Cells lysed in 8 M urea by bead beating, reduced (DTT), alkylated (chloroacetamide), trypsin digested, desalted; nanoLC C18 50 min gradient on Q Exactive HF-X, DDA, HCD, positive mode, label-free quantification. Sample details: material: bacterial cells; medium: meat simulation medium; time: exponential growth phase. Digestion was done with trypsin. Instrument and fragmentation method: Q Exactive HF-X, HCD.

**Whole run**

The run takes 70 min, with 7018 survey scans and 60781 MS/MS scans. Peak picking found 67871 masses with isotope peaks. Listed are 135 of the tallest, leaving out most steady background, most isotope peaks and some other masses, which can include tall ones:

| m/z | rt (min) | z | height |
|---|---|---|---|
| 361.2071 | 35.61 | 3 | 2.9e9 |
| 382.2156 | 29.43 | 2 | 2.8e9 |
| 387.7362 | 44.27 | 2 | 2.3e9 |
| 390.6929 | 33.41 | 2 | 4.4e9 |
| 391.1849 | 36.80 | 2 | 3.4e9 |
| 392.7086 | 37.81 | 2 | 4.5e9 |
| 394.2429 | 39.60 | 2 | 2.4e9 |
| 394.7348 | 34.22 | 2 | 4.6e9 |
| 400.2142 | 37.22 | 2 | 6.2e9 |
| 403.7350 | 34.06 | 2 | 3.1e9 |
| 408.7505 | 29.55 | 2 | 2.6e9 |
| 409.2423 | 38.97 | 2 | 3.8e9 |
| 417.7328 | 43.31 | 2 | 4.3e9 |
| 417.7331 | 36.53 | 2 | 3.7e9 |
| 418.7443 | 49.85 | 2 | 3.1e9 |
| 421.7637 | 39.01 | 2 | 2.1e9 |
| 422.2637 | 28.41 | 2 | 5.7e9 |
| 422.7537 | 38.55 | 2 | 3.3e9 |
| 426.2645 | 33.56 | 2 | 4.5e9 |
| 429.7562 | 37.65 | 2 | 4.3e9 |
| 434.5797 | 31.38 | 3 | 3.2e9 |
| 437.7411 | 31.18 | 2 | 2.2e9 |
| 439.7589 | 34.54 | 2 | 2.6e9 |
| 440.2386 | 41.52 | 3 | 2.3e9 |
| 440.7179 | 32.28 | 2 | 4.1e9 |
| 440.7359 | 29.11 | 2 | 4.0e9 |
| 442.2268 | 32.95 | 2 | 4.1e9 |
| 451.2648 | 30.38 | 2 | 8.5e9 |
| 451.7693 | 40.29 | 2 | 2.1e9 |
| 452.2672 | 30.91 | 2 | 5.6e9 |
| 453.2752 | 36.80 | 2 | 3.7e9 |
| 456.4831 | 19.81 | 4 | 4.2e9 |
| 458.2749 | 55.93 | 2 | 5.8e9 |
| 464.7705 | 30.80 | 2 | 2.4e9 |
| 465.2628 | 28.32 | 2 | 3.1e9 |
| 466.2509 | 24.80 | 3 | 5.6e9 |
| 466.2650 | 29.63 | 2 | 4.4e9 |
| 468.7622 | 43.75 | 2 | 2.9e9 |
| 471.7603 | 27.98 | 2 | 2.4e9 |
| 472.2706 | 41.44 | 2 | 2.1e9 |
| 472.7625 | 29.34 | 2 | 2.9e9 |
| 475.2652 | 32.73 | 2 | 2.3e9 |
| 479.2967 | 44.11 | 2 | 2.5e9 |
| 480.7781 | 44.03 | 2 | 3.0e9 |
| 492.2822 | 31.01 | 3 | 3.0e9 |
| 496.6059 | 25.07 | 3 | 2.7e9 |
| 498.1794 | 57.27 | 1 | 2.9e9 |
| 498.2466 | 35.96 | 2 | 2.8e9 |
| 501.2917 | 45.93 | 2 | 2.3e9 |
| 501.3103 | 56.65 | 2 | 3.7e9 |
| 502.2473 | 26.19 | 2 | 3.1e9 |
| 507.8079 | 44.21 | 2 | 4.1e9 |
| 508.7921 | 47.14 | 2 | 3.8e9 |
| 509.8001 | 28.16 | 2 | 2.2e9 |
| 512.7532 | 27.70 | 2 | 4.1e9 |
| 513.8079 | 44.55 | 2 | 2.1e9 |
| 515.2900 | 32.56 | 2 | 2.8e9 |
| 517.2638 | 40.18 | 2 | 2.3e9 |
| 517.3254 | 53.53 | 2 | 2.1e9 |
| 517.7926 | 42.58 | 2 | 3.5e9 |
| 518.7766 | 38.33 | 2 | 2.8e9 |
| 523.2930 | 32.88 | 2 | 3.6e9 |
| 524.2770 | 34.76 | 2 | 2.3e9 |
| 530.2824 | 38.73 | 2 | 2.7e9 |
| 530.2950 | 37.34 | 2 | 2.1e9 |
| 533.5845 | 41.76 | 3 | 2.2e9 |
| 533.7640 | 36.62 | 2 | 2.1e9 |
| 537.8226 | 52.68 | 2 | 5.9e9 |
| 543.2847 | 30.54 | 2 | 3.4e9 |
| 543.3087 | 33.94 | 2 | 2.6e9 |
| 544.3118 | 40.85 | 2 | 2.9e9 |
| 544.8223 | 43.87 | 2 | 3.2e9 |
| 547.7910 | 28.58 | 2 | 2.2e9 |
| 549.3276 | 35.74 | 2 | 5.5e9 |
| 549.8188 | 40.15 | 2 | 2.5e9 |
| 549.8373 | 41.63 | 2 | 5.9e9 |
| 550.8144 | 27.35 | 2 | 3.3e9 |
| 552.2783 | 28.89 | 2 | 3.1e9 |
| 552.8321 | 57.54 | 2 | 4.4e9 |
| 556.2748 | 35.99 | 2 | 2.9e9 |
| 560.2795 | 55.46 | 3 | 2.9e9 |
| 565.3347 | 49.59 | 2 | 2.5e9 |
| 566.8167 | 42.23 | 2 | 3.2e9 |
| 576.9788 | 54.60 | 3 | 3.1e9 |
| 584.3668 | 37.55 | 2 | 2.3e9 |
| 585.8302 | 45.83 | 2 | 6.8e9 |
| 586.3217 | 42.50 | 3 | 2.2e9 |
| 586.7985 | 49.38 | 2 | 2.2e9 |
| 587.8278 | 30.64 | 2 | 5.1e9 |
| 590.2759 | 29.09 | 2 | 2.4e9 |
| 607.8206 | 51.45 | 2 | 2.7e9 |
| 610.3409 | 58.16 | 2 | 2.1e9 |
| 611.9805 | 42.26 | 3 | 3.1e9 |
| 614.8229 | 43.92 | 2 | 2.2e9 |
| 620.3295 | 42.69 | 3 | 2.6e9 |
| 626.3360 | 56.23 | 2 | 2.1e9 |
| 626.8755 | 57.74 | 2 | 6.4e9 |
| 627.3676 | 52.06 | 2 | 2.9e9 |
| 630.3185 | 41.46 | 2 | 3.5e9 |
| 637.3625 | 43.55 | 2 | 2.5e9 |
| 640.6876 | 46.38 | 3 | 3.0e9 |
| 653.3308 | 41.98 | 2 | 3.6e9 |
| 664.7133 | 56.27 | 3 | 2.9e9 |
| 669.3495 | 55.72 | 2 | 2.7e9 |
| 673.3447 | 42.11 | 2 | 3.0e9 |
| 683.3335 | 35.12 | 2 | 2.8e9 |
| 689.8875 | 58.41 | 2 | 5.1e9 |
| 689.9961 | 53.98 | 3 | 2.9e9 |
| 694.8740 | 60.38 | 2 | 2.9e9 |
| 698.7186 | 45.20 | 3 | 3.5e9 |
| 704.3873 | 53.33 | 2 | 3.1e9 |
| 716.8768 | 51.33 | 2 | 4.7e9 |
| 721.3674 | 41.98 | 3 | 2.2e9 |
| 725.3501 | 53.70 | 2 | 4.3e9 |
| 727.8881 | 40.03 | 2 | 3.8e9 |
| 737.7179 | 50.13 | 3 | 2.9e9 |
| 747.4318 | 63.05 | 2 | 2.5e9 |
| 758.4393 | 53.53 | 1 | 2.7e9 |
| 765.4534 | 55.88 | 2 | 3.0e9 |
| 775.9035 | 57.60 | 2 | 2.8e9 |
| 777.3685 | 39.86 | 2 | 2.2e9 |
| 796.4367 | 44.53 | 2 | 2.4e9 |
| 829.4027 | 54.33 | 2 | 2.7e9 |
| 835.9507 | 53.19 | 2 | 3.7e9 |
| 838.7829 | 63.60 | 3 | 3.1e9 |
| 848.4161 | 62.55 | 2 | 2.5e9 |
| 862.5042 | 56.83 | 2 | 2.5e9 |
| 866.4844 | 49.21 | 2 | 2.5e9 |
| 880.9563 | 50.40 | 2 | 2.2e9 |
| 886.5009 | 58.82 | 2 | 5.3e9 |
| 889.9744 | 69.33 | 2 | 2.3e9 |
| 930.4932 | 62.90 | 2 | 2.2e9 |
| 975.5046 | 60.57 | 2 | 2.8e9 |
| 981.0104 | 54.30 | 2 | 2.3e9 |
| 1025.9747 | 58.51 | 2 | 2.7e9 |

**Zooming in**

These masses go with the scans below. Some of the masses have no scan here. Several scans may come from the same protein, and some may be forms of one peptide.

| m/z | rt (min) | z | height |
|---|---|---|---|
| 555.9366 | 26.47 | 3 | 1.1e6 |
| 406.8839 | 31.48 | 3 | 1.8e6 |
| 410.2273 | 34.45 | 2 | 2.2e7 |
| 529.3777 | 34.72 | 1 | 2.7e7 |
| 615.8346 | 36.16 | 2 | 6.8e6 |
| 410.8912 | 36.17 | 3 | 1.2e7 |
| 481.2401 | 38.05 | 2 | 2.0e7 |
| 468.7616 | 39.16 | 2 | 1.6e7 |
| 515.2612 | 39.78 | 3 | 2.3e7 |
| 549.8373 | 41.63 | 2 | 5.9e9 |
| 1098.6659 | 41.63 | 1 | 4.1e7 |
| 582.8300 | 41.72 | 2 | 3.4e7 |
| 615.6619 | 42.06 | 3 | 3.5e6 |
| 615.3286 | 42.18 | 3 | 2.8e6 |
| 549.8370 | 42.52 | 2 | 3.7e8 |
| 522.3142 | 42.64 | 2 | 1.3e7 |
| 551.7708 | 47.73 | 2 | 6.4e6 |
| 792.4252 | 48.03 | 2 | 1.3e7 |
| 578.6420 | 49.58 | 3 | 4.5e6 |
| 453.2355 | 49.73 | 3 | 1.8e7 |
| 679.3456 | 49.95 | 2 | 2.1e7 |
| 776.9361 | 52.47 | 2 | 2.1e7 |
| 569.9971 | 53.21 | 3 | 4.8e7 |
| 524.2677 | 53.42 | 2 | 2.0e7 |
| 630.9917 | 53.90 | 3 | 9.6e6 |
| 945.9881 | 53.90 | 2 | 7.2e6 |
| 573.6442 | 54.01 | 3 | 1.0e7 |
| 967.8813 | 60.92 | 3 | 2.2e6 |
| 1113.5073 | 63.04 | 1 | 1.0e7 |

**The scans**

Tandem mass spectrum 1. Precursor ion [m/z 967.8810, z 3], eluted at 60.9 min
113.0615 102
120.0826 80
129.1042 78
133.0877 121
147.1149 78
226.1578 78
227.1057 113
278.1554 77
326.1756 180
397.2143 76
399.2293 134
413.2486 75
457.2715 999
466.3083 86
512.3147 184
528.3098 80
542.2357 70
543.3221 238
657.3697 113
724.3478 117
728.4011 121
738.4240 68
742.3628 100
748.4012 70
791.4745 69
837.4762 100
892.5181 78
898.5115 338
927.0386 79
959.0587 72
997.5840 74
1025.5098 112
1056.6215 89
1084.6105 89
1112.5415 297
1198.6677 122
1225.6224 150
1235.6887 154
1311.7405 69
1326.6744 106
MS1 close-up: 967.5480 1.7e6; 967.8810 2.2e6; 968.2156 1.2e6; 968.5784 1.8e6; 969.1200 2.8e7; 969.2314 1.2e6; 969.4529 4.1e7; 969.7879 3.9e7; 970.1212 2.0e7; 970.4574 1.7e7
Explained peaks: 129.1042 [a2]; 147.1149 [y1]; 397.2143 [PGIE internal]; 457.2715 [IIET internal]; 543.3221 [y5]; 657.3697 [y6]; 728.4011 [y7]; 892.5181 [b8]; 898.5115 [y9]; 997.5840 [y10]; 1084.6105 [y11]; 1198.6677 [y12]; 1235.6887 [b11]; 1311.7405 [y13]
Peptide call: VGNPKPWIIETPSGILNSVGLANPGIEK picked at isotope +1
Confidence in the match: fairly confident, 90%
Source protein: Dihydroorotate dehydrogenase (pyrD, A0ABS7V3T8)

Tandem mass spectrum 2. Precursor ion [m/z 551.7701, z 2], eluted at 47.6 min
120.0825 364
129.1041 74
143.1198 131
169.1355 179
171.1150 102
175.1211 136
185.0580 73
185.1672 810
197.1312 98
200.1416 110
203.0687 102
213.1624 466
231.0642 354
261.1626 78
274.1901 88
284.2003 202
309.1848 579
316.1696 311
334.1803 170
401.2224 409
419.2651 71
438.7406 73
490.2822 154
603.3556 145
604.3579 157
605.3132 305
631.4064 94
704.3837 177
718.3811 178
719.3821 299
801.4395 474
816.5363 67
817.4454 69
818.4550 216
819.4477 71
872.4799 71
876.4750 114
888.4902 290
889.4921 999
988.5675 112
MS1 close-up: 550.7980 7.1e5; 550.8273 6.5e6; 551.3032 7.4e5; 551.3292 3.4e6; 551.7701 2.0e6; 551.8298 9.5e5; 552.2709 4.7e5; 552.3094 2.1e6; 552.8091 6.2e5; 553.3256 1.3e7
Explained peaks: 175.1211 [y1]; 203.0687 [a2]; 231.0642 [b2]; 401.2224 [y7++]; 490.2822 [y4]; 605.3132 [y5]; 704.3837 [y6]; 801.4395 [y7]; 872.4799 [y8]
Peptide call: DDAPVDALMR
Confidence in the match: confident, 99%
Source protein: DNA polymerase I (polA, A0AB35FX16)
Apparently also in the isolation window: IVAVDLSEVR, 2+, precursor 550.83. Ions: 213.1624 [b2]; 274.1901 [y2]; 284.2003 [b3]; 603.3556 [y5]; 718.3811 [y6]; 817.4454 [y7]; 888.4902 [y8]

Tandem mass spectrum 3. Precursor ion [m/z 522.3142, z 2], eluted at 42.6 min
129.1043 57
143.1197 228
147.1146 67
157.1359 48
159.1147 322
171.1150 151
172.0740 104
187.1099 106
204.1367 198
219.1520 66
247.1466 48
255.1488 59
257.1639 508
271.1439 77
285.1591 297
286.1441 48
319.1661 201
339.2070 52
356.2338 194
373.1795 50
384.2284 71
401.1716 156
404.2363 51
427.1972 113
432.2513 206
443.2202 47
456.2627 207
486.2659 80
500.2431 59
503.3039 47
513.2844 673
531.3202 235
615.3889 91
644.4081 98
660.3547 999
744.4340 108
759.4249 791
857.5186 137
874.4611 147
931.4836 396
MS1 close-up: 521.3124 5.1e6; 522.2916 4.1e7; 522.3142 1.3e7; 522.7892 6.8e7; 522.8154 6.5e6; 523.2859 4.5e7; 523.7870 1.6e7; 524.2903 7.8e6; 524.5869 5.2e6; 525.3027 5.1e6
Explained peaks: 129.1043 [y1-H2O]; 147.1146 [y1]; 159.1147 [a2]; 187.1099 [b2]; 615.3889 [y6]; 744.4340 [y7]; 857.5186 [y8]
Peptide call: SVIENAGIIK
Confidence in the match: leaning, 80%
Next best: other (doubtful, 20%)
Source protein: DNA polymerase I (polA, A0AB35FX16), if the peptide is right
Apparently also in the isolation window: LGDDIVIDGK, 2+, precursor 522.79. Ions: 171.1150 [b2]; 204.1367 [y2]; 286.1441 [b3]; 319.1661 [y3]; 401.1716 [b4]; 432.2513 [y4]; 531.3202 [y5]; 644.4081 [y6]; 874.4611 [y8]; 931.4836 [y9]

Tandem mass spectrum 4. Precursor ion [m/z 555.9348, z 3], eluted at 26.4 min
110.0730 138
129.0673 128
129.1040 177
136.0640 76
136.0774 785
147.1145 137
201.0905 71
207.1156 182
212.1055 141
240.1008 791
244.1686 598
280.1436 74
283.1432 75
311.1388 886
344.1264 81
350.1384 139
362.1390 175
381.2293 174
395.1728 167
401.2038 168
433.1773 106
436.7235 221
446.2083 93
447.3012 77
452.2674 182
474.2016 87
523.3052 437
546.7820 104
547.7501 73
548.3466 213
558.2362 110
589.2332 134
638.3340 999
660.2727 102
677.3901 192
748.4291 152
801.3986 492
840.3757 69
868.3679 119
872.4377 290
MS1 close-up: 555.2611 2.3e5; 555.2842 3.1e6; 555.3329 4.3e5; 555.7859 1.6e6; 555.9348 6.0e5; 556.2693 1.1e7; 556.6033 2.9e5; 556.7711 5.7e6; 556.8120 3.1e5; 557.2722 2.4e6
Explained peaks: no assignments
Peptide call: no peptide assigned

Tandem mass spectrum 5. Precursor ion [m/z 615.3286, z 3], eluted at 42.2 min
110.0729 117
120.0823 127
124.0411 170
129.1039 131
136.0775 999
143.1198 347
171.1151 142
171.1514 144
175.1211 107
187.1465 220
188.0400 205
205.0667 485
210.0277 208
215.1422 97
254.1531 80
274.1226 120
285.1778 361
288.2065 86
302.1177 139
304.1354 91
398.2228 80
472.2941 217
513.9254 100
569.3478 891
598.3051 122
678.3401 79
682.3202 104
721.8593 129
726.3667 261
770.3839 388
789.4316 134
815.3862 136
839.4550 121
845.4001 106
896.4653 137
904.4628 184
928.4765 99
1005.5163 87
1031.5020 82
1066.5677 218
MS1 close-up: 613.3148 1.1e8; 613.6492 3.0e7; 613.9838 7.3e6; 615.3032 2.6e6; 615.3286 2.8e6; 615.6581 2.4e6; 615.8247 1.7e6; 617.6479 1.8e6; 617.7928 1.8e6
Explained peaks: 110.0729 [imm H]; 120.0823 [imm F]; 136.0775 [imm Y]; 175.1211 [y1]; 187.1465 [IT-CO internal]; 215.1422 [IT internal]; 285.1778 [y5++]; 398.2228 [b3]; 472.2941 [y4]; 569.3478 [y5]; 598.3051 [b5]; 726.3667 [b6]; 789.4316 [y7]; 839.4550 [b7]; 904.4628 [y8]; 1005.5163 [y9]
Peptide call: FIHEAQITN[Deamidated]GYPPTVR
Confidence in the match: fairly confident, 90%
Source protein: LexA repressor (lexA, A0ABS7V534)

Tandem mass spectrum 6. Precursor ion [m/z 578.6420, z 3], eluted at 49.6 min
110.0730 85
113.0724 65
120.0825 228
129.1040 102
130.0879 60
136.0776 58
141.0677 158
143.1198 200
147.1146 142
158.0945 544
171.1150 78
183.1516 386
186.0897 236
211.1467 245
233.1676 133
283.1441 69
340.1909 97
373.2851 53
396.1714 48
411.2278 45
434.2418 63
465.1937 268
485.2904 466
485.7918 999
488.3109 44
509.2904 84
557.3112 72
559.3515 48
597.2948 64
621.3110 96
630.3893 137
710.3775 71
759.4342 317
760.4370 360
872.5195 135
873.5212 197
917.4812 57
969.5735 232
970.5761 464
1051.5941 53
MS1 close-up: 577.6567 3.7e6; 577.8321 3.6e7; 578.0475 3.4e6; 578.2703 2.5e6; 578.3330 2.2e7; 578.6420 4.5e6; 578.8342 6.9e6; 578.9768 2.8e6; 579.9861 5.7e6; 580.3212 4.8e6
Explained peaks: 120.0825 [imm F]; 143.1198 [a2]; 158.0945 [y1-NH3]; 171.1150 [b2]; 557.3112 [b11++]; 621.3110 [y5]; 917.4812 [b9]
Peptide call: AVFGLKDDAPVDALM[Oxidation]R
Confidence in the match: tentative, 60%
Next best: other (tentative, 40%)
Source protein: DNA polymerase I (polA, A0AB35FX16), if the peptide is right

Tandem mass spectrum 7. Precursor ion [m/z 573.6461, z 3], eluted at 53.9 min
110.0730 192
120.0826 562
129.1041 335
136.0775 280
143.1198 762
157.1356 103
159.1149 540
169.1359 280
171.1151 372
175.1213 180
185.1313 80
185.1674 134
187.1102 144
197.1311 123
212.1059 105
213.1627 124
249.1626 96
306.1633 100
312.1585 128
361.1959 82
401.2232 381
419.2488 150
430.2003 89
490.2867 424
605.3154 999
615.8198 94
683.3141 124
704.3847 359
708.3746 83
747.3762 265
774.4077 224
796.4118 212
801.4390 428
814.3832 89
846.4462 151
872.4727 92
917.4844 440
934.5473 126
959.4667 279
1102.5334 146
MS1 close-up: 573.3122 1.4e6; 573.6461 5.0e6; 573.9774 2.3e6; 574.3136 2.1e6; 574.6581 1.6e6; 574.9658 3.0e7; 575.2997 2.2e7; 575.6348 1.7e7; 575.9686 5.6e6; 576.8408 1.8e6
Explained peaks: 120.0826 [imm F]; 143.1198 [a2]; 157.1356 [AL-CO internal]; 169.1359 [PV-CO internal]; 171.1151 [b2]; 175.1213 [y1]; 185.1313 [AL internal]; 197.1311 [PV internal]; 306.1633 [y2]; 312.1585 [PVD internal]; 401.2232 [y7++]; 419.2488 [y3]; 430.2003 [KDDA internal]; 490.2867 [y4]; 605.3154 [y5]; 615.8198 [y11++]; 704.3847 [y6]; 774.4077 [y14++]; 801.4390 [y7]; 846.4462 [b8]; 872.4727 [y8]; 917.4844 [b9]; 1102.5334 [y10]
Peptide call: AVFGLKDDAPVDALMR picked at isotope +1
Confidence in the match: confident, 99%
Source protein: DNA polymerase I (polA, A0AB35FX16)

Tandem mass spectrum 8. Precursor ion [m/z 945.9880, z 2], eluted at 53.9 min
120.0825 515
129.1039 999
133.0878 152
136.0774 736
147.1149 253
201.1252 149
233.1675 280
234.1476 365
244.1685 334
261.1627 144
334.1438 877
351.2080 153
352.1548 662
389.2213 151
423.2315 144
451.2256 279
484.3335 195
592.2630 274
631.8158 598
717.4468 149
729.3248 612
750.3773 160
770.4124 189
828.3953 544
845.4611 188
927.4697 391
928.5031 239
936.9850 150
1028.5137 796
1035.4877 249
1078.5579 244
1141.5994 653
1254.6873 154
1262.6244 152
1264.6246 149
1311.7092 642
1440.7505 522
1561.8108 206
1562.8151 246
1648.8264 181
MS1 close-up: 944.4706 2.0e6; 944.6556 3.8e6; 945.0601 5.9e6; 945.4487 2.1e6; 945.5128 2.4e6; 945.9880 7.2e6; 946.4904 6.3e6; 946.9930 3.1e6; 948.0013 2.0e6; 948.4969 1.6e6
Explained peaks: 129.1039 [y1-H2O]; 136.0774 [imm Y]; 147.1149 [y1]; 201.1252 [TV internal]; 234.1476 [y2]; 334.1438 [b3-H2O]; 352.1548 [b3]; 423.2315 [a4]; 451.2256 [b4]; 592.2630 [y5]; 729.3248 [y6]; 750.3773 [b7]; 770.4124 [y14++]; 828.3953 [y7]; 927.4697 [y8]; 936.9850 [prec-H2O++]; 1028.5137 [y9]; 1141.5994 [y10]; 1254.6873 [y11]; 1311.7092 [y12]; 1440.7505 [y13]
Peptide call: STYVEGLLTVVHDQDSK
Confidence in the match: confident, 99%
Source protein: DNA polymerase I (polA, A0AB35FX16)

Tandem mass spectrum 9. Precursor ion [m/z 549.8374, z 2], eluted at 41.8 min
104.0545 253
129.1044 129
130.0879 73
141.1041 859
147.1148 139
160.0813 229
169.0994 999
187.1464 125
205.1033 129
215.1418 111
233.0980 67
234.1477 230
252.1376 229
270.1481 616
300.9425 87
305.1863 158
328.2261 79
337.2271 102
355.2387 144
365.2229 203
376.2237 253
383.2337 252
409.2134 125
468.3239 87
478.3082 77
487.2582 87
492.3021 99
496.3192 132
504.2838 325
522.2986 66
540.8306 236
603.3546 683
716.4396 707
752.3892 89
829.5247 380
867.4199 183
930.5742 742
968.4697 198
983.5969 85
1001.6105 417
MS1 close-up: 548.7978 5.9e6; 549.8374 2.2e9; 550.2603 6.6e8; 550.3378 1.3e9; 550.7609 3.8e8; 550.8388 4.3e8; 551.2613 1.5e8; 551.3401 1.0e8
Explained peaks: 129.1044 [y1-H2O]; 130.0879 [y1-NH3]; 141.1041 [a2]; 147.1148 [y1]; 169.0994 [b2]; 187.1464 [TL-CO internal]; 215.1418 [TL internal]; 234.1477 [y2]; 252.1376 [b3-H2O]; 270.1481 [b3]; 305.1863 [y3]; 328.2261 [TLL internal]; 355.2387 [a4]; 365.2229 [b4-H2O]; 376.2237 [y4]; 383.2337 [b4]; 468.3239 [a5]; 478.3082 [b5-H2O]; 487.2582 [y5-NH3]; 492.3021 [y10-H2O++]; 496.3192 [b5]; 504.2838 [y5]; 540.8306 [prec-H2O++]; 603.3546 [y6]; 716.4396 [y7]; 829.5247 [y8]; 930.5742 [y9]; 983.5969 [y10-H2O]; 1001.6105 [y10]
Peptide call: PATLLVQAASK
Confidence in the match: fairly confident, 90%
Source protein: Phosphocarrier protein HPr (KII88_08930, A0AB35G1X1)

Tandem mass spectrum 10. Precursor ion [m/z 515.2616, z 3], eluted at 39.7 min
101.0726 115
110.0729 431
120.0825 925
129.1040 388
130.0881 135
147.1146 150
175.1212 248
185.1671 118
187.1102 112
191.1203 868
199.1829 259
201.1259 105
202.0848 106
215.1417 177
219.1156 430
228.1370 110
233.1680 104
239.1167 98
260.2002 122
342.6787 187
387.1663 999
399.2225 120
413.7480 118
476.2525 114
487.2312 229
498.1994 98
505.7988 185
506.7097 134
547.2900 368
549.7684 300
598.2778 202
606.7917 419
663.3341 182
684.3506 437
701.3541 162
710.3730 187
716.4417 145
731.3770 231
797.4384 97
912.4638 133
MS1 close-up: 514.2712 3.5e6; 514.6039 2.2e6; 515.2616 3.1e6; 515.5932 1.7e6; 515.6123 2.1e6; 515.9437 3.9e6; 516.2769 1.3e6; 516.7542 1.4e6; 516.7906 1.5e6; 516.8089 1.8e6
Explained peaks: 110.0729 [imm H]; 120.0825 [imm F]; 175.1212 [y1]; 191.1203 [a2]; 219.1156 [b2]; 228.1370 [LN internal]; 342.6787 [y6++]; 399.2225 [y7++]; 476.2525 [y4]; 547.2900 [y5]; 549.7684 [y10++]; 598.2778 [y11-NH3++]; 606.7917 [y11++]; 663.3341 [y12++]; 684.3506 [y6]; 797.4384 [y7]; 912.4638 [y8]
Peptide call: AFLNGEDIHAETAR
Confidence in the match: confident, 99%
Source protein: DNA polymerase I (polA, A0AB35FX16)

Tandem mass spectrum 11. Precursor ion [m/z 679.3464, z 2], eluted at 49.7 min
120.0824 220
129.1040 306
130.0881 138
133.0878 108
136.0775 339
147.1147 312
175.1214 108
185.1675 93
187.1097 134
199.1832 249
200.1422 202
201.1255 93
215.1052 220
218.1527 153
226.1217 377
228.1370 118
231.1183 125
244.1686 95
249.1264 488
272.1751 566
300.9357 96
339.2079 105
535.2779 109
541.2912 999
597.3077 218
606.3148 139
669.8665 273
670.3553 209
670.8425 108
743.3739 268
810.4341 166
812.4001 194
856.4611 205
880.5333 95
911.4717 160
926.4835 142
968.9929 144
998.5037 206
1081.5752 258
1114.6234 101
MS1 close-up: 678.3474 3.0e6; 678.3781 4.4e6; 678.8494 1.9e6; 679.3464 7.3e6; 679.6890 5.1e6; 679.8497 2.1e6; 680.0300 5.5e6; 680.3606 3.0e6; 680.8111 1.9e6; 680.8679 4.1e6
Explained peaks: 120.0824 [imm F]; 129.1040 [y1-H2O]; 130.0881 [y1-NH3]; 147.1147 [y1]; 200.1422 [y2-H2O]; 201.1255 [y2-NH3]; 218.1527 [y2]; 226.1217 [PQ internal]; 249.1264 [a2]; 339.2079 [PQI internal]; 535.2779 [y4]; 541.2912 [y9++]; 597.3077 [b5-H2O]; 606.3148 [y5]; 743.3739 [y6]; 856.4611 [y7]; 1081.5752 [y9]
Peptide call: EFPQIHAWMAK
Confidence in the match: confident, 99%
Source protein: DNA polymerase I (polA, A0AB35FX16)

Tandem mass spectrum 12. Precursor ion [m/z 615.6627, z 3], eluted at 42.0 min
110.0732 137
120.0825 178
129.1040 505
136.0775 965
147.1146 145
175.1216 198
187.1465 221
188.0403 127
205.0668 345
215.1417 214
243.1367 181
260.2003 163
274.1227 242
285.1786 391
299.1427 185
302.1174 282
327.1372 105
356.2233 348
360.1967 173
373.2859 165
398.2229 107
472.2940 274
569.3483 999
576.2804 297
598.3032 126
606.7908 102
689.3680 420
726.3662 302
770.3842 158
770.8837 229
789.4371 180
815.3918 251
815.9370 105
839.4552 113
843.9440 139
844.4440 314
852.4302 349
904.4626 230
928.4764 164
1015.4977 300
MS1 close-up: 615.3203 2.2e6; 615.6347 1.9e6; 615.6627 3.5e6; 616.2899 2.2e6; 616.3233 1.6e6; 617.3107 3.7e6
Explained peaks: 110.0732 [imm H]; 120.0825 [imm F]; 136.0775 [imm Y]; 175.1216 [y1]; 187.1465 [IT-CO internal]; 215.1417 [IT internal]; 285.1786 [y5++]; 398.2229 [b3]; 472.2940 [y4]; 569.3483 [y5]; 598.3032 [b5]; 726.3662 [b6]; 789.4371 [y7]; 839.4552 [b7]; 904.4626 [y8]
Peptide call: FIHEAQITN[Deamidated]GYPPTVR picked at isotope +1
Confidence in the match: fairly confident, 85%
Next best: other (doubtful, 15%)
Source protein: LexA repressor (lexA, A0ABS7V534)

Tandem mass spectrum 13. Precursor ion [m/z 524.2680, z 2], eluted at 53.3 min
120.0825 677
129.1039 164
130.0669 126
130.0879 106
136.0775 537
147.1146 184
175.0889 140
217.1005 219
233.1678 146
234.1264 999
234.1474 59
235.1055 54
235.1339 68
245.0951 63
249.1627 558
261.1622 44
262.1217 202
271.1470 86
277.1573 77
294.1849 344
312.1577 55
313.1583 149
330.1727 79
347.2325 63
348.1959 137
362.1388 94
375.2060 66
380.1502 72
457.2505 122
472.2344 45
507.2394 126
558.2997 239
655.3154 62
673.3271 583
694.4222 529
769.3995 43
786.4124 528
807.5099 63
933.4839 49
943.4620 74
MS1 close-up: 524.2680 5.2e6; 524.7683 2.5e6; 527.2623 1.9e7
Explained peaks: 120.0825 [imm F]; 129.1039 [y1-H2O]; 130.0879 [y1-NH3]; 136.0775 [imm Y]; 147.1146 [y1]; 233.1678 [FI-CO internal]; 234.1264 [a2]; 245.0951 [b2-NH3]; 261.1622 [FI internal]; 262.1217 [b2]; 277.1573 [y2-NH3]; 294.1849 [y2]; 312.1577 [IDT-H2O internal]; 330.1727 [IDT internal]; 362.1388 [DTY-H2O internal]; 375.2060 [b3]; 380.1502 [DTY internal]; 457.2505 [y3]; 558.2997 [y4]; 655.3154 [y5-H2O]; 673.3271 [y5]; 786.4124 [y6]; 933.4839 [y7]
Peptide call: NFIDTYFK
Confidence in the match: confident, 99%
Source protein: DNA polymerase I (polA, A0AB35FX16)

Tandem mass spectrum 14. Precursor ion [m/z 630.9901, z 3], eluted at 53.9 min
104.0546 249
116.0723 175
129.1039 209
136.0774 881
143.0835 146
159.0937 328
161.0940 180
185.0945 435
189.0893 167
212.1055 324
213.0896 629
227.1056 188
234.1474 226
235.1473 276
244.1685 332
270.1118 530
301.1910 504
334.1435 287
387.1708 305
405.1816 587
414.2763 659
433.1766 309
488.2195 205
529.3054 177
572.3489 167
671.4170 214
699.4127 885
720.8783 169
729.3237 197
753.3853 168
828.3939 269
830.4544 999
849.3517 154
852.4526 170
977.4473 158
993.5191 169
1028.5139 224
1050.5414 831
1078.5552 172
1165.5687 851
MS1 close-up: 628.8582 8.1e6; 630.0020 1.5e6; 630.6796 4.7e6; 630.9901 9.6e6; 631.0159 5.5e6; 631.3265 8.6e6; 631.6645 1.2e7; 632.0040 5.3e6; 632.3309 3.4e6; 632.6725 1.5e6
Same neutral mass as scan 8, at another charge and at about the same time. Recurring here: scan 8's y2, y6, y7 and y9.
Explained peaks: 129.1039 [y1-H2O]; 136.0774 [imm Y]; 161.0940 [a2]; 189.0893 [b2]; 234.1474 [y2]; 334.1435 [b3-H2O]; 720.8783 [y13++]; 729.3237 [y6]; 828.3939 [y7]; 1028.5139 [y9]
Peptide call: STYVEGLLTVVHDQDSK
Confidence in the match: fairly confident, 90%
Source protein: DNA polymerase I (polA, A0AB35FX16)

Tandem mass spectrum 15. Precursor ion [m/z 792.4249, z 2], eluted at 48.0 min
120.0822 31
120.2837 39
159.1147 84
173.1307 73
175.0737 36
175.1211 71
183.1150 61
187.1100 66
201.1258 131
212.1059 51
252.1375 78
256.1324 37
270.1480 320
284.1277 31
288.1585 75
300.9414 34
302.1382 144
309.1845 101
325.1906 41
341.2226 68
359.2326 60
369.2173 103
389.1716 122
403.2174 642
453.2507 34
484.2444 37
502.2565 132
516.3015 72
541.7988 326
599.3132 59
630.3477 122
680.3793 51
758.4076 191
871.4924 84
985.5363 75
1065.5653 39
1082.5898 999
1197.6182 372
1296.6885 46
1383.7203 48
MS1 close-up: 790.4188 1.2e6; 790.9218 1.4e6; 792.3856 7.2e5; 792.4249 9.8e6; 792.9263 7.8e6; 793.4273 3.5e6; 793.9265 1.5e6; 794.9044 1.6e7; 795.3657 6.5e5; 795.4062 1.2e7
Explained peaks: 159.1147 [SV-CO internal]; 173.1307 [a2]; 175.0737 [SS internal]; 175.1211 [y1]; 183.1150 [b2-H2O]; 187.1100 [SV internal]; 201.1258 [b2]; 212.1059 [PN internal]; 270.1480 [b3-H2O]; 284.1277 [SVD-H2O internal]; 288.1585 [b3]; 302.1382 [SVD internal]; 325.1906 [PNL internal]; 369.2173 [b4-H2O]; 389.1716 [SSVD internal]; 403.2174 [y3]; 453.2507 [PNLQ internal]; 484.2444 [b5-H2O]; 502.2565 [b5]; 516.3015 [y4]; 541.7988 [y9++]; 599.3132 [b6]; 630.3477 [y5]; 680.3793 [PNLQNI internal]; 758.4076 [y6]; 871.4924 [y7]; 985.5363 [y8]; 1065.5653 [y9-NH3]; 1082.5898 [y9]; 1197.6182 [y10]; 1296.6885 [y11]; 1383.7203 [y12]
Peptide call: LSSVDPNLQNIPMR
Confidence in the match: confident, 99%
Source protein: DNA polymerase I (polA, A0AB35FX16)

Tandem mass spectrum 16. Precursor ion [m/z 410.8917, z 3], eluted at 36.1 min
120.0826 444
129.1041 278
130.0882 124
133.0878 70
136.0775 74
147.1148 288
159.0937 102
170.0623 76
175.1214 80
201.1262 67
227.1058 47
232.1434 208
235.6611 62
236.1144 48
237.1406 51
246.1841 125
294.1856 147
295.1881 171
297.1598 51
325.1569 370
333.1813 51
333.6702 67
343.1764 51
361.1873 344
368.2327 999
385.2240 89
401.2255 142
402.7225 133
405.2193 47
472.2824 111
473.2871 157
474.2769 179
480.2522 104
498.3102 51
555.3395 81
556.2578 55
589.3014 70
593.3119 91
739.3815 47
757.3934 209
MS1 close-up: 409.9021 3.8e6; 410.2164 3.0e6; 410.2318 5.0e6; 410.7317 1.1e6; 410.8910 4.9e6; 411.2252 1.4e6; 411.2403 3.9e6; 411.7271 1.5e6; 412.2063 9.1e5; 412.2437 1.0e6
Explained peaks: 175.1214 [y1]; 232.1434 [y2]; 343.1764 [y3-H2O]; 361.1873 [y3]; 385.2240 [b3]; 405.2193 [prec-NH3+++]; 474.2769 [y4]; 498.3102 [b4]; 589.3014 [y5]; 739.3815 [b7-H2O]; 757.3934 [b7]
Peptide call: LRDIGSDLEGR
Confidence in the match: confident, 99%
Source protein: DNA polymerase I (polA, A0AB35FX16)

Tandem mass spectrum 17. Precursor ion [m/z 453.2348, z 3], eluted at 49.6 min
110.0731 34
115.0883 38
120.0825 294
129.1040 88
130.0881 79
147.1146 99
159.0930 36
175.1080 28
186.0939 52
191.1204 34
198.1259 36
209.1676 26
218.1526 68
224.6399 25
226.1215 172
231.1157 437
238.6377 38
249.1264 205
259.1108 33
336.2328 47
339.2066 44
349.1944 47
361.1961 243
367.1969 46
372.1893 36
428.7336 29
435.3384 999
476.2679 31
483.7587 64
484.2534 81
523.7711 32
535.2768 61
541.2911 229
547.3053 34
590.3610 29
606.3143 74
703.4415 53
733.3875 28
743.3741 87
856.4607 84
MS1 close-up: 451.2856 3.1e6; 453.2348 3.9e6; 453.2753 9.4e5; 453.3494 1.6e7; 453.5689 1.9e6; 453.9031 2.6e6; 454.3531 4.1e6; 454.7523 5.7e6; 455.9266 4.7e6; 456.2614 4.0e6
The same neutral mass as scan 11, at another charge and at about the same time. Shared peaks include that scan's y1, y2, y4, y5, y6, y7 and y9++.
Explained peaks: 110.0731 [imm H]; 120.0825 [imm F]; 129.1040 [y1-H2O]; 130.0881 [y1-NH3]; 147.1146 [y1]; 159.0930 [imm W]; 218.1526 [y2]; 249.1264 [a2]; 259.1108 [b2-H2O]; 339.2066 [PQI internal]; 349.1944 [y3]; 361.1961 [y9+++]; 372.1893 [y6++]; 428.7336 [y7++]; 476.2679 [PQIH internal]; 484.2534 [y8-NH3++]; 535.2768 [y4]; 541.2911 [y9++]; 547.3053 [PQIHA internal]; 606.3143 [y5]; 733.3875 [PQIHAW internal]; 743.3741 [y6]; 856.4607 [y7]
Peptide call: EFPQIHAWMAK
Confidence in the match: confident, 99%
Source protein: DNA polymerase I (polA, A0AB35FX16)

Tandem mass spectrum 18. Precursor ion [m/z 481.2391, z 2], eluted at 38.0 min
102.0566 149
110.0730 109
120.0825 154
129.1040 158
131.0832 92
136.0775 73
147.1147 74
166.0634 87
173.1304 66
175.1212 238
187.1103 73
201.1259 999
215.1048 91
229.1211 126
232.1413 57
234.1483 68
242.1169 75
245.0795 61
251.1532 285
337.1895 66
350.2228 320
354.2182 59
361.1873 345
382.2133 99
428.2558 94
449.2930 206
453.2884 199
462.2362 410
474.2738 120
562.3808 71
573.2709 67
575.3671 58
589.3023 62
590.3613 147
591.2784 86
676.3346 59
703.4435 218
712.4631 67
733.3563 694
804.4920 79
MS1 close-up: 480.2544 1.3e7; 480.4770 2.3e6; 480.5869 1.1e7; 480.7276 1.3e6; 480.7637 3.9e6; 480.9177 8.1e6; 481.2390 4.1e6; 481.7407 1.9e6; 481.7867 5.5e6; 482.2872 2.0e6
Against scan 16, the neutral mass is about 269.19 Da lighter. Recurring here: that scan's y1, y2, y3, y4 and y5. Moved by the same mass: that scan's b4 to 229.1211 (b2 here).
Explained peaks: 102.0566 [imm E]; 175.1212 [y1]; 201.1259 [a2]; 229.1211 [b2]; 232.1413 [y2]; 361.1873 [y3]; 474.2738 [y4]; 589.3023 [y5]; 676.3346 [y6]; 733.3563 [y7]
Peptide call: DIGSDLEGR
Confidence in the match: confident, 99%
Source protein: DNA polymerase I (polA, A0AB35FX16)
Apparently also in the isolation window: IHVVLGNDETGER, 3+, precursor 480.25. Ions: 251.1532 [b2]; 350.2228 [b3]; 449.2930 [b4]; 462.2362 [y4]; 562.3808 [b5]; 591.2784 [y5]

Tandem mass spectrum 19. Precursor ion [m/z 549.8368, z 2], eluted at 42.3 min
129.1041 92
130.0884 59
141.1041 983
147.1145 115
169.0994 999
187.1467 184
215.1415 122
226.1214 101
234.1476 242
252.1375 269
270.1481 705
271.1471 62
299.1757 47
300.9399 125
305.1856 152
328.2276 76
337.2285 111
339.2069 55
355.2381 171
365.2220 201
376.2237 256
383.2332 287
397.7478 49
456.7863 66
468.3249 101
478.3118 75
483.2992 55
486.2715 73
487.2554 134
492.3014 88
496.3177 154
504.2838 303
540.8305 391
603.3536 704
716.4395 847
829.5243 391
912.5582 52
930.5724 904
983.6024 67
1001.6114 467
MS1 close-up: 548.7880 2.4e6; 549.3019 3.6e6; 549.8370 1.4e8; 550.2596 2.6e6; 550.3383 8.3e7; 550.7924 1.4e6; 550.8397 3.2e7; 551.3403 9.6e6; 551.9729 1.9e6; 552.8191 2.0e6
Same precursor as scan 9 and at about the same time. Shared peaks include that scan's y3, y4, y5, y6, y7, y8, y9 and y10.
Explained peaks: 129.1041 [y1-H2O]; 130.0884 [y1-NH3]; 141.1041 [a2]; 147.1145 [y1]; 169.0994 [b2]; 187.1467 [TL-CO internal]; 215.1415 [TL internal]; 234.1476 [y2]; 252.1375 [b3-H2O]; 270.1481 [b3]; 299.1757 [VQA internal]; 305.1856 [y3]; 328.2276 [TLL internal]; 355.2381 [a4]; 365.2220 [b4-H2O]; 376.2237 [y4]; 383.2332 [b4]; 456.7863 [y9-H2O++]; 468.3249 [a5]; 478.3118 [b5-H2O]; 486.2715 [y5-H2O]; 487.2554 [y5-NH3]; 492.3014 [y10-H2O++]; 496.3177 [b5]; 504.2838 [y5]; 540.8305 [prec-H2O++]; 603.3536 [y6]; 716.4395 [y7]; 829.5243 [y8]; 912.5582 [y9-H2O]; 930.5724 [y9]; 983.6024 [y10-H2O]; 1001.6114 [y10]
Peptide call: PATLLVQAASK
Confidence in the match: fairly confident, 90%
Source protein: Phosphocarrier protein HPr (KII88_08930, A0AB35G1X1)

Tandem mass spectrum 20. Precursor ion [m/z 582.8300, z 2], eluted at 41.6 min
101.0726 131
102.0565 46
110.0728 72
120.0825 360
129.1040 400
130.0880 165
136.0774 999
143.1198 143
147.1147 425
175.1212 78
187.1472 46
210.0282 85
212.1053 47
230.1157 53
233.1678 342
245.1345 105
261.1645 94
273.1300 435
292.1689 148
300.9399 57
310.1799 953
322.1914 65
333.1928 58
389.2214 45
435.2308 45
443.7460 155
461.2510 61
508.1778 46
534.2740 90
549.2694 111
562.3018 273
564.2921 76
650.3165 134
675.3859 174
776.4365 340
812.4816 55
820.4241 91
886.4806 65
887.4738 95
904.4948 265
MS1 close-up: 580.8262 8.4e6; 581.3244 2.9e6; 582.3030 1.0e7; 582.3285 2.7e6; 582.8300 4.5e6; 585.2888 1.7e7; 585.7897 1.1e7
Explained peaks: 101.0726 [imm Q]; 120.0825 [imm F]; 175.1212 [y1]; 233.1678 [a2]; 261.1645 [b2]; 333.1928 [y3]; 389.2214 [b3]; 443.7460 [y8-H2O++]; 461.2510 [y4]; 562.3018 [y5]; 675.3859 [y6]; 776.4365 [y7]; 886.4806 [y8-H2O]; 887.4738 [y8-NH3]; 904.4948 [y8]
Peptide call: FLQTLTQTGR
Confidence in the match: confident, 99%
Source protein: DNA polymerase I (polA, A0AB35FX16)

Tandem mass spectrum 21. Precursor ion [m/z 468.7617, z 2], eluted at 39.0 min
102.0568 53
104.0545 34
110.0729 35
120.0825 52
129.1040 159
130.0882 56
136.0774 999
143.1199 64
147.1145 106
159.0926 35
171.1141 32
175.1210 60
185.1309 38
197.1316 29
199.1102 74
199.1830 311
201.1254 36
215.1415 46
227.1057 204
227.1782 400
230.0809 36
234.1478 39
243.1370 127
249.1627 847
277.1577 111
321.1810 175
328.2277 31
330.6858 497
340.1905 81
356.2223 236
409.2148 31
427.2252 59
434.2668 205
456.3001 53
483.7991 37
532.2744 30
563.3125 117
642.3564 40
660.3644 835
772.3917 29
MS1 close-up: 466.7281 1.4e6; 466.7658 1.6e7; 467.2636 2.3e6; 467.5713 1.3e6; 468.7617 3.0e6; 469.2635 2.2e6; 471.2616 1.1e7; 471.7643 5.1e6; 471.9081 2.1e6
Explained peaks: 102.0568 [imm E]; 129.1040 [y1-H2O]; 130.0882 [y1-NH3]; 136.0774 [imm Y]; 147.1145 [y1]; 199.1102 [PE-CO internal]; 201.1254 [IS internal]; 215.1415 [EI-CO internal]; 227.1057 [PE internal]; 234.1478 [y2]; 243.1370 [EI internal]; 249.1627 [a2]; 277.1577 [b2]; 321.1810 [y3]; 330.6858 [y6++]; 340.1905 [LPE internal]; 427.2252 [PEIS internal]; 434.2668 [y4]; 563.3125 [y5]; 642.3564 [y6-H2O]; 660.3644 [y6]; 772.3917 [b7-H2O]
Peptide call: YLPEISSK
Confidence in the match: confident, 99%
Source protein: DNA polymerase I (polA, A0AB35FX16)

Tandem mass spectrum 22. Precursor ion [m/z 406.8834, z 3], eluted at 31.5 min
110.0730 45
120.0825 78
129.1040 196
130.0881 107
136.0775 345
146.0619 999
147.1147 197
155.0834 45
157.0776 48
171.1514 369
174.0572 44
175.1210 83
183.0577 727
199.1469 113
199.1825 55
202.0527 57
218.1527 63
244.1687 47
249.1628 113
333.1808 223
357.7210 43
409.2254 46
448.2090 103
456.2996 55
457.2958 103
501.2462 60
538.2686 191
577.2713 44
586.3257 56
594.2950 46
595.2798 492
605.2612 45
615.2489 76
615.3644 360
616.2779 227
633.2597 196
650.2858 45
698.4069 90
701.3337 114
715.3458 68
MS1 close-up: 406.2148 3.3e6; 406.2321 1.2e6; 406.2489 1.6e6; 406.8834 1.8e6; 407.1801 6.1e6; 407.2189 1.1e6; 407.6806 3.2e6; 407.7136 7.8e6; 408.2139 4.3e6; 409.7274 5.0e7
Explained peaks: 129.1040 [y1-H2O]; 130.0881 [y1-NH3]; 147.1147 [y1]; 218.1527 [y2]; 333.1808 [y3]; 448.2090 [y4]
Peptide call: INTIEISDDAK
Confidence in the match: doubtful, 30%
Next best: [Gln->pyro-Glu]-QRTNKQFDAK (doubtful, 10%); other (tentative, 60%)
The evidence is split between these peptides.

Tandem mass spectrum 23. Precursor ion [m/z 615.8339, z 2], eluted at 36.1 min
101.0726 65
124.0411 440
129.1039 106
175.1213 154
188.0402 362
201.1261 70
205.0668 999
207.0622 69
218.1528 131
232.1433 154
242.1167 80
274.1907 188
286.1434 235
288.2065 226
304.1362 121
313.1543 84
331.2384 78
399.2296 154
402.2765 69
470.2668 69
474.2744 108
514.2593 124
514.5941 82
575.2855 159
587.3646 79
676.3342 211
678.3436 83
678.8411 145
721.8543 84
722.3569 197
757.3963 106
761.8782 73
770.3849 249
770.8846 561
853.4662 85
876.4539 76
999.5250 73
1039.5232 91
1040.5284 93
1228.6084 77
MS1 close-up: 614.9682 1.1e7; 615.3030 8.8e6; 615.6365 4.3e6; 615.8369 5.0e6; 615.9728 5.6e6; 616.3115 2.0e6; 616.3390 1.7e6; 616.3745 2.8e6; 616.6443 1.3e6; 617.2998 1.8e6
The same neutral mass as scan 16, in a different charge state and at about the same time. The peaks in common include scan 16's b7, y1, y2 and y4.
Explained peaks: 175.1213 [y1]; 232.1433 [y2]; 474.2744 [y4]; 676.3342 [y6]; 757.3963 [b7]; 999.5250 [b9]; 1039.5232 [b10-NH3]; 1040.5284 [b10-NH3 13C]
Peptide call: LRDIGSDLEGR
Confidence in the match: fairly confident, 90%
Source protein: DNA polymerase I (polA, A0AB35FX16)

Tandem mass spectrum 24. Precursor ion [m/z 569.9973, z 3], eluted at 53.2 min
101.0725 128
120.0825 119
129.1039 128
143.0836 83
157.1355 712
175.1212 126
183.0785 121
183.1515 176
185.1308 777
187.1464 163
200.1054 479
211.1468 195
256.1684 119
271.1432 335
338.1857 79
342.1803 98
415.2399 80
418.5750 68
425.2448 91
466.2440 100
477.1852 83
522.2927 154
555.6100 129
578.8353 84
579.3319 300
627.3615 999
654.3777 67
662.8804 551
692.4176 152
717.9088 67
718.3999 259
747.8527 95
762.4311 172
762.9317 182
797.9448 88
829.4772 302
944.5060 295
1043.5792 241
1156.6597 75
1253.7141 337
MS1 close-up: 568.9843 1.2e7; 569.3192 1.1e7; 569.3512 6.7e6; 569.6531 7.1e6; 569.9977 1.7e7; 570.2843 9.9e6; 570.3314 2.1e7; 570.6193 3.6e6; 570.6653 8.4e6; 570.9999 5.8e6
Explained peaks: 101.0725 [imm Q]; 143.0836 [AA internal]; 157.1355 [a2]; 175.1212 [y1]; 183.1515 [PI-CO internal]; 185.1308 [b2]; 200.1054 [AQ internal]; 211.1468 [PI internal]; 256.1684 [b3]; 271.1432 [AAQ internal]; 338.1857 [y2]; 342.1803 [AAQA internal]; 415.2399 [y6++]; 425.2448 [PIVD internal]; 466.2440 [y3]; 522.2927 [y8++]; 578.8353 [y9++]; 579.3319 [y4]; 627.3615 [y10++]; 662.8804 [y11++]; 692.4176 [y5]; 717.9088 [y12-H2O++]; 718.3999 [y12-NH3++]; 762.4311 [y13++]; 762.9317 [y13++ 13C]; 797.9448 [y14++]; 829.4772 [y6]; 944.5060 [y7]; 1043.5792 [y8]; 1156.6597 [y9]; 1253.7141 [y10]
Peptide call: LAAQAPIVDHILQYR
Confidence in the match: confident, 99%
Source protein: DNA polymerase I (polA, A0AB35FX16)

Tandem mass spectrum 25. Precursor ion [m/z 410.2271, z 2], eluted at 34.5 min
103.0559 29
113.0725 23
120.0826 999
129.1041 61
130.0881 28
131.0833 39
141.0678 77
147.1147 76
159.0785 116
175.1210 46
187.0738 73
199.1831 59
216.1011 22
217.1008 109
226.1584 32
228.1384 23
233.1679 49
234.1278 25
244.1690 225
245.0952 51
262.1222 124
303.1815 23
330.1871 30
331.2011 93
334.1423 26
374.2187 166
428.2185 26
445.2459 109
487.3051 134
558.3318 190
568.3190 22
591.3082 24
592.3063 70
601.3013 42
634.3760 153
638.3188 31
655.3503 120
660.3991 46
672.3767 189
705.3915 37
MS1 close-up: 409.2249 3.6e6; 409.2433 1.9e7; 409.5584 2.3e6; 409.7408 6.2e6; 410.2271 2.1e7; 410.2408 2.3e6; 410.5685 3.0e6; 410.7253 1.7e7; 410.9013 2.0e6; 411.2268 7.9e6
Explained peaks: 120.0826 [imm F]; 129.1041 [y1-H2O]; 130.0881 [y1-NH3]; 147.1147 [y1]; 226.1584 [y2-H2O]; 228.1384 [NI internal]; 234.1278 [a2]; 244.1690 [y2]; 245.0952 [b2-NH3]; 262.1222 [b2]; 331.2011 [y3]; 428.2185 [y4-NH3]; 445.2459 [y4]; 558.3318 [y5]; 655.3503 [y6-NH3]; 672.3767 [y6]
Peptide call: FNINSPK
Confidence in the match: confident, 99%
Source protein: DNA polymerase I (polA, A0AB35FX16)

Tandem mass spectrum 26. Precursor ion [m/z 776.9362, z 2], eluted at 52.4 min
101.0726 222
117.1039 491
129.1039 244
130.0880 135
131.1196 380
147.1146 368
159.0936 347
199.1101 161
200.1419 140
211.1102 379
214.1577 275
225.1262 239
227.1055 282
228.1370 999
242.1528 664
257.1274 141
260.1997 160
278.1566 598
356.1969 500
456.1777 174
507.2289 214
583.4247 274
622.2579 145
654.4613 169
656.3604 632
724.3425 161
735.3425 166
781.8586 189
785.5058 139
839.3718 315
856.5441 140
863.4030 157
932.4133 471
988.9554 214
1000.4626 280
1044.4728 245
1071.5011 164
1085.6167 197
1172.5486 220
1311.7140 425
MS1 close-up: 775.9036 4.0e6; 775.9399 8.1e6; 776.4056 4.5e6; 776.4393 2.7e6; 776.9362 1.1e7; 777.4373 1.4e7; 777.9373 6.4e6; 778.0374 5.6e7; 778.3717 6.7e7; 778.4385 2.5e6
Explained peaks: 101.0726 [imm Q]; 129.1039 [y1-H2O]; 130.0880 [y1-NH3]; 147.1146 [y1]; 214.1577 [a2]; 225.1262 [b2-NH3]; 242.1528 [b2]; 260.1997 [y2]; 456.1777 [PEND internal]; 583.4247 [y5]; 654.4613 [y6]; 656.3604 [y12++]; 785.5058 [y7]; 856.5441 [y8]; 1085.6167 [y10]; 1311.7140 [y12]
Peptide call: LQPENDAMAPIILK
Confidence in the match: confident, 99%
Source protein: LexA repressor (lexA, A0ABS7V534)

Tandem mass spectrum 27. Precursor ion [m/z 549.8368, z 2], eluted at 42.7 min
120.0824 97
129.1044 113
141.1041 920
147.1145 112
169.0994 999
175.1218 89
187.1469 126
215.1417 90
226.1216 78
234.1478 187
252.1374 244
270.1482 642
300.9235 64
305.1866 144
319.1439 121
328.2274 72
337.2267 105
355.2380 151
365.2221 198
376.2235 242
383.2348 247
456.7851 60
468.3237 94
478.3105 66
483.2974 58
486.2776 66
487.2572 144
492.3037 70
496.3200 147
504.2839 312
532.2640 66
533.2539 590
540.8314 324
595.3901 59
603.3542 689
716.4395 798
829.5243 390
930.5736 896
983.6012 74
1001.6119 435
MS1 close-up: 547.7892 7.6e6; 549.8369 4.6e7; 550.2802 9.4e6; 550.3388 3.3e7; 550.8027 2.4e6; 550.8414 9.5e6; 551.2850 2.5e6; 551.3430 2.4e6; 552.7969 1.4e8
The same precursor as scan 19 and at about the same time. Shared peaks include scan 19's y3, y4, y5, y6, y7, y8, y9 and y10.
Explained peaks: 129.1044 [y1-H2O]; 141.1041 [a2]; 147.1145 [y1]; 169.0994 [b2]; 187.1469 [TL-CO internal]; 215.1417 [TL internal]; 234.1478 [y2]; 252.1374 [b3-H2O]; 270.1482 [b3]; 305.1866 [y3]; 328.2274 [TLL internal]; 355.2380 [a4]; 365.2221 [b4-H2O]; 376.2235 [y4]; 383.2348 [b4]; 456.7851 [y9-H2O++]; 468.3237 [a5]; 478.3105 [b5-H2O]; 486.2776 [y5-H2O]; 487.2572 [y5-NH3]; 492.3037 [y10-H2O++]; 496.3200 [b5]; 504.2839 [y5]; 540.8314 [prec-H2O++]; 595.3901 [b6]; 603.3542 [y6]; 716.4395 [y7]; 829.5243 [y8]; 930.5736 [y9]; 983.6012 [y10-H2O]; 1001.6119 [y10]
Peptide call: PATLLVQAASK
Confidence in the match: fairly confident, 90%
Source protein: Phosphocarrier protein HPr (KII88_08930, A0AB35G1X1)

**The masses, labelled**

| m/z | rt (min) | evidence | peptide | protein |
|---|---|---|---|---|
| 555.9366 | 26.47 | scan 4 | no label | - |
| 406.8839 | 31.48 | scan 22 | INTIEISDDAK (only a guess) | - |
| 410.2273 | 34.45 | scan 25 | FNINSPK | polA |
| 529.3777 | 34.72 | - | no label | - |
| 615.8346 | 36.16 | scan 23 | LRDIGSDLEGR | polA |
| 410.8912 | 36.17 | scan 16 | LRDIGSDLEGR | polA |
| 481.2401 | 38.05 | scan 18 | DIGSDLEGR | polA |
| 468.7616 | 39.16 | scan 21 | YLPEISSK | polA |
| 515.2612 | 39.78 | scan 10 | AFLNGEDIHAETAR | polA |
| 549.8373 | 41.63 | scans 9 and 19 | PATLLVQAASK | Phosphocarrier protein HPr (A0AB35G1X1) |
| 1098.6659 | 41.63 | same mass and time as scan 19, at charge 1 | PATLLVQAASK | Phosphocarrier protein HPr (A0AB35G1X1) |
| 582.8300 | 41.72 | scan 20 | FLQTLTQTGR | polA |
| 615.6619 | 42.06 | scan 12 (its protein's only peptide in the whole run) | FIHEAQITN[Deamidated]GYPPTVR picked at isotope +1 | lexA (rests on one peptide) |
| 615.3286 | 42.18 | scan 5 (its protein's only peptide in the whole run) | FIHEAQITN[Deamidated]GYPPTVR | lexA (rests on one peptide) |
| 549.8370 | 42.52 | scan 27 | PATLLVQAASK | Phosphocarrier protein HPr (A0AB35G1X1) |
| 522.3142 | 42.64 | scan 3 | SVIENAGIIK (uncertain) | polA, if the peptide is right |
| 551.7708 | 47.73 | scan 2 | DDAPVDALMR | polA |
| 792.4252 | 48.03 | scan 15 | LSSVDPNLQNIPMR | polA |
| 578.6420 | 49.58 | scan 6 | AVFGLKDDAPVDALM[Oxidation]R (uncertain) | polA, if the peptide is right |
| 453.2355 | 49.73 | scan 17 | EFPQIHAWMAK | polA |
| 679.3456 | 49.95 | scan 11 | EFPQIHAWMAK | polA |
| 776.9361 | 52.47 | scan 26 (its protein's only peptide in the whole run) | LQPENDAMAPIILK | lexA (rests on one peptide) |
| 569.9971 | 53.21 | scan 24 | LAAQAPIVDHILQYR | polA |
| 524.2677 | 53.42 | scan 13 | NFIDTYFK | polA |
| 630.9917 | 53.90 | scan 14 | STYVEGLLTVVHDQDSK | polA |
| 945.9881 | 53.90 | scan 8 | STYVEGLLTVVHDQDSK | polA |
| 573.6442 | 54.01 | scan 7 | AVFGLKDDAPVDALMR picked at isotope +1 | polA |
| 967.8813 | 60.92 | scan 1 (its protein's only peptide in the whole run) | VGNPKPWIIETPSGILNSVGLANPGIEK picked at isotope +1 | pyrD (rests on one peptide) |
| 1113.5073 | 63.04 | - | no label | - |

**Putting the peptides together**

- Scans 2, 7, 8, 10, 11, 13, 14, 15, 16, 17, 18, 20, 21, 23, 24 and 25: 13 peptides of DNA polymerase I (polA, A0AB35FX16). These scans cover residues 516-526, 542-548, 580-594, 601-617, 622-645, 690-719, 751-769 and 789-796 of its 893 residues. Scans 3 and 6 may belong here too.
- Scans 5, 12 and 26: 2 peptides of LexA repressor (lexA, A0ABS7V534). These scans cover residues 16-31 and 183-196 of its 213 residues.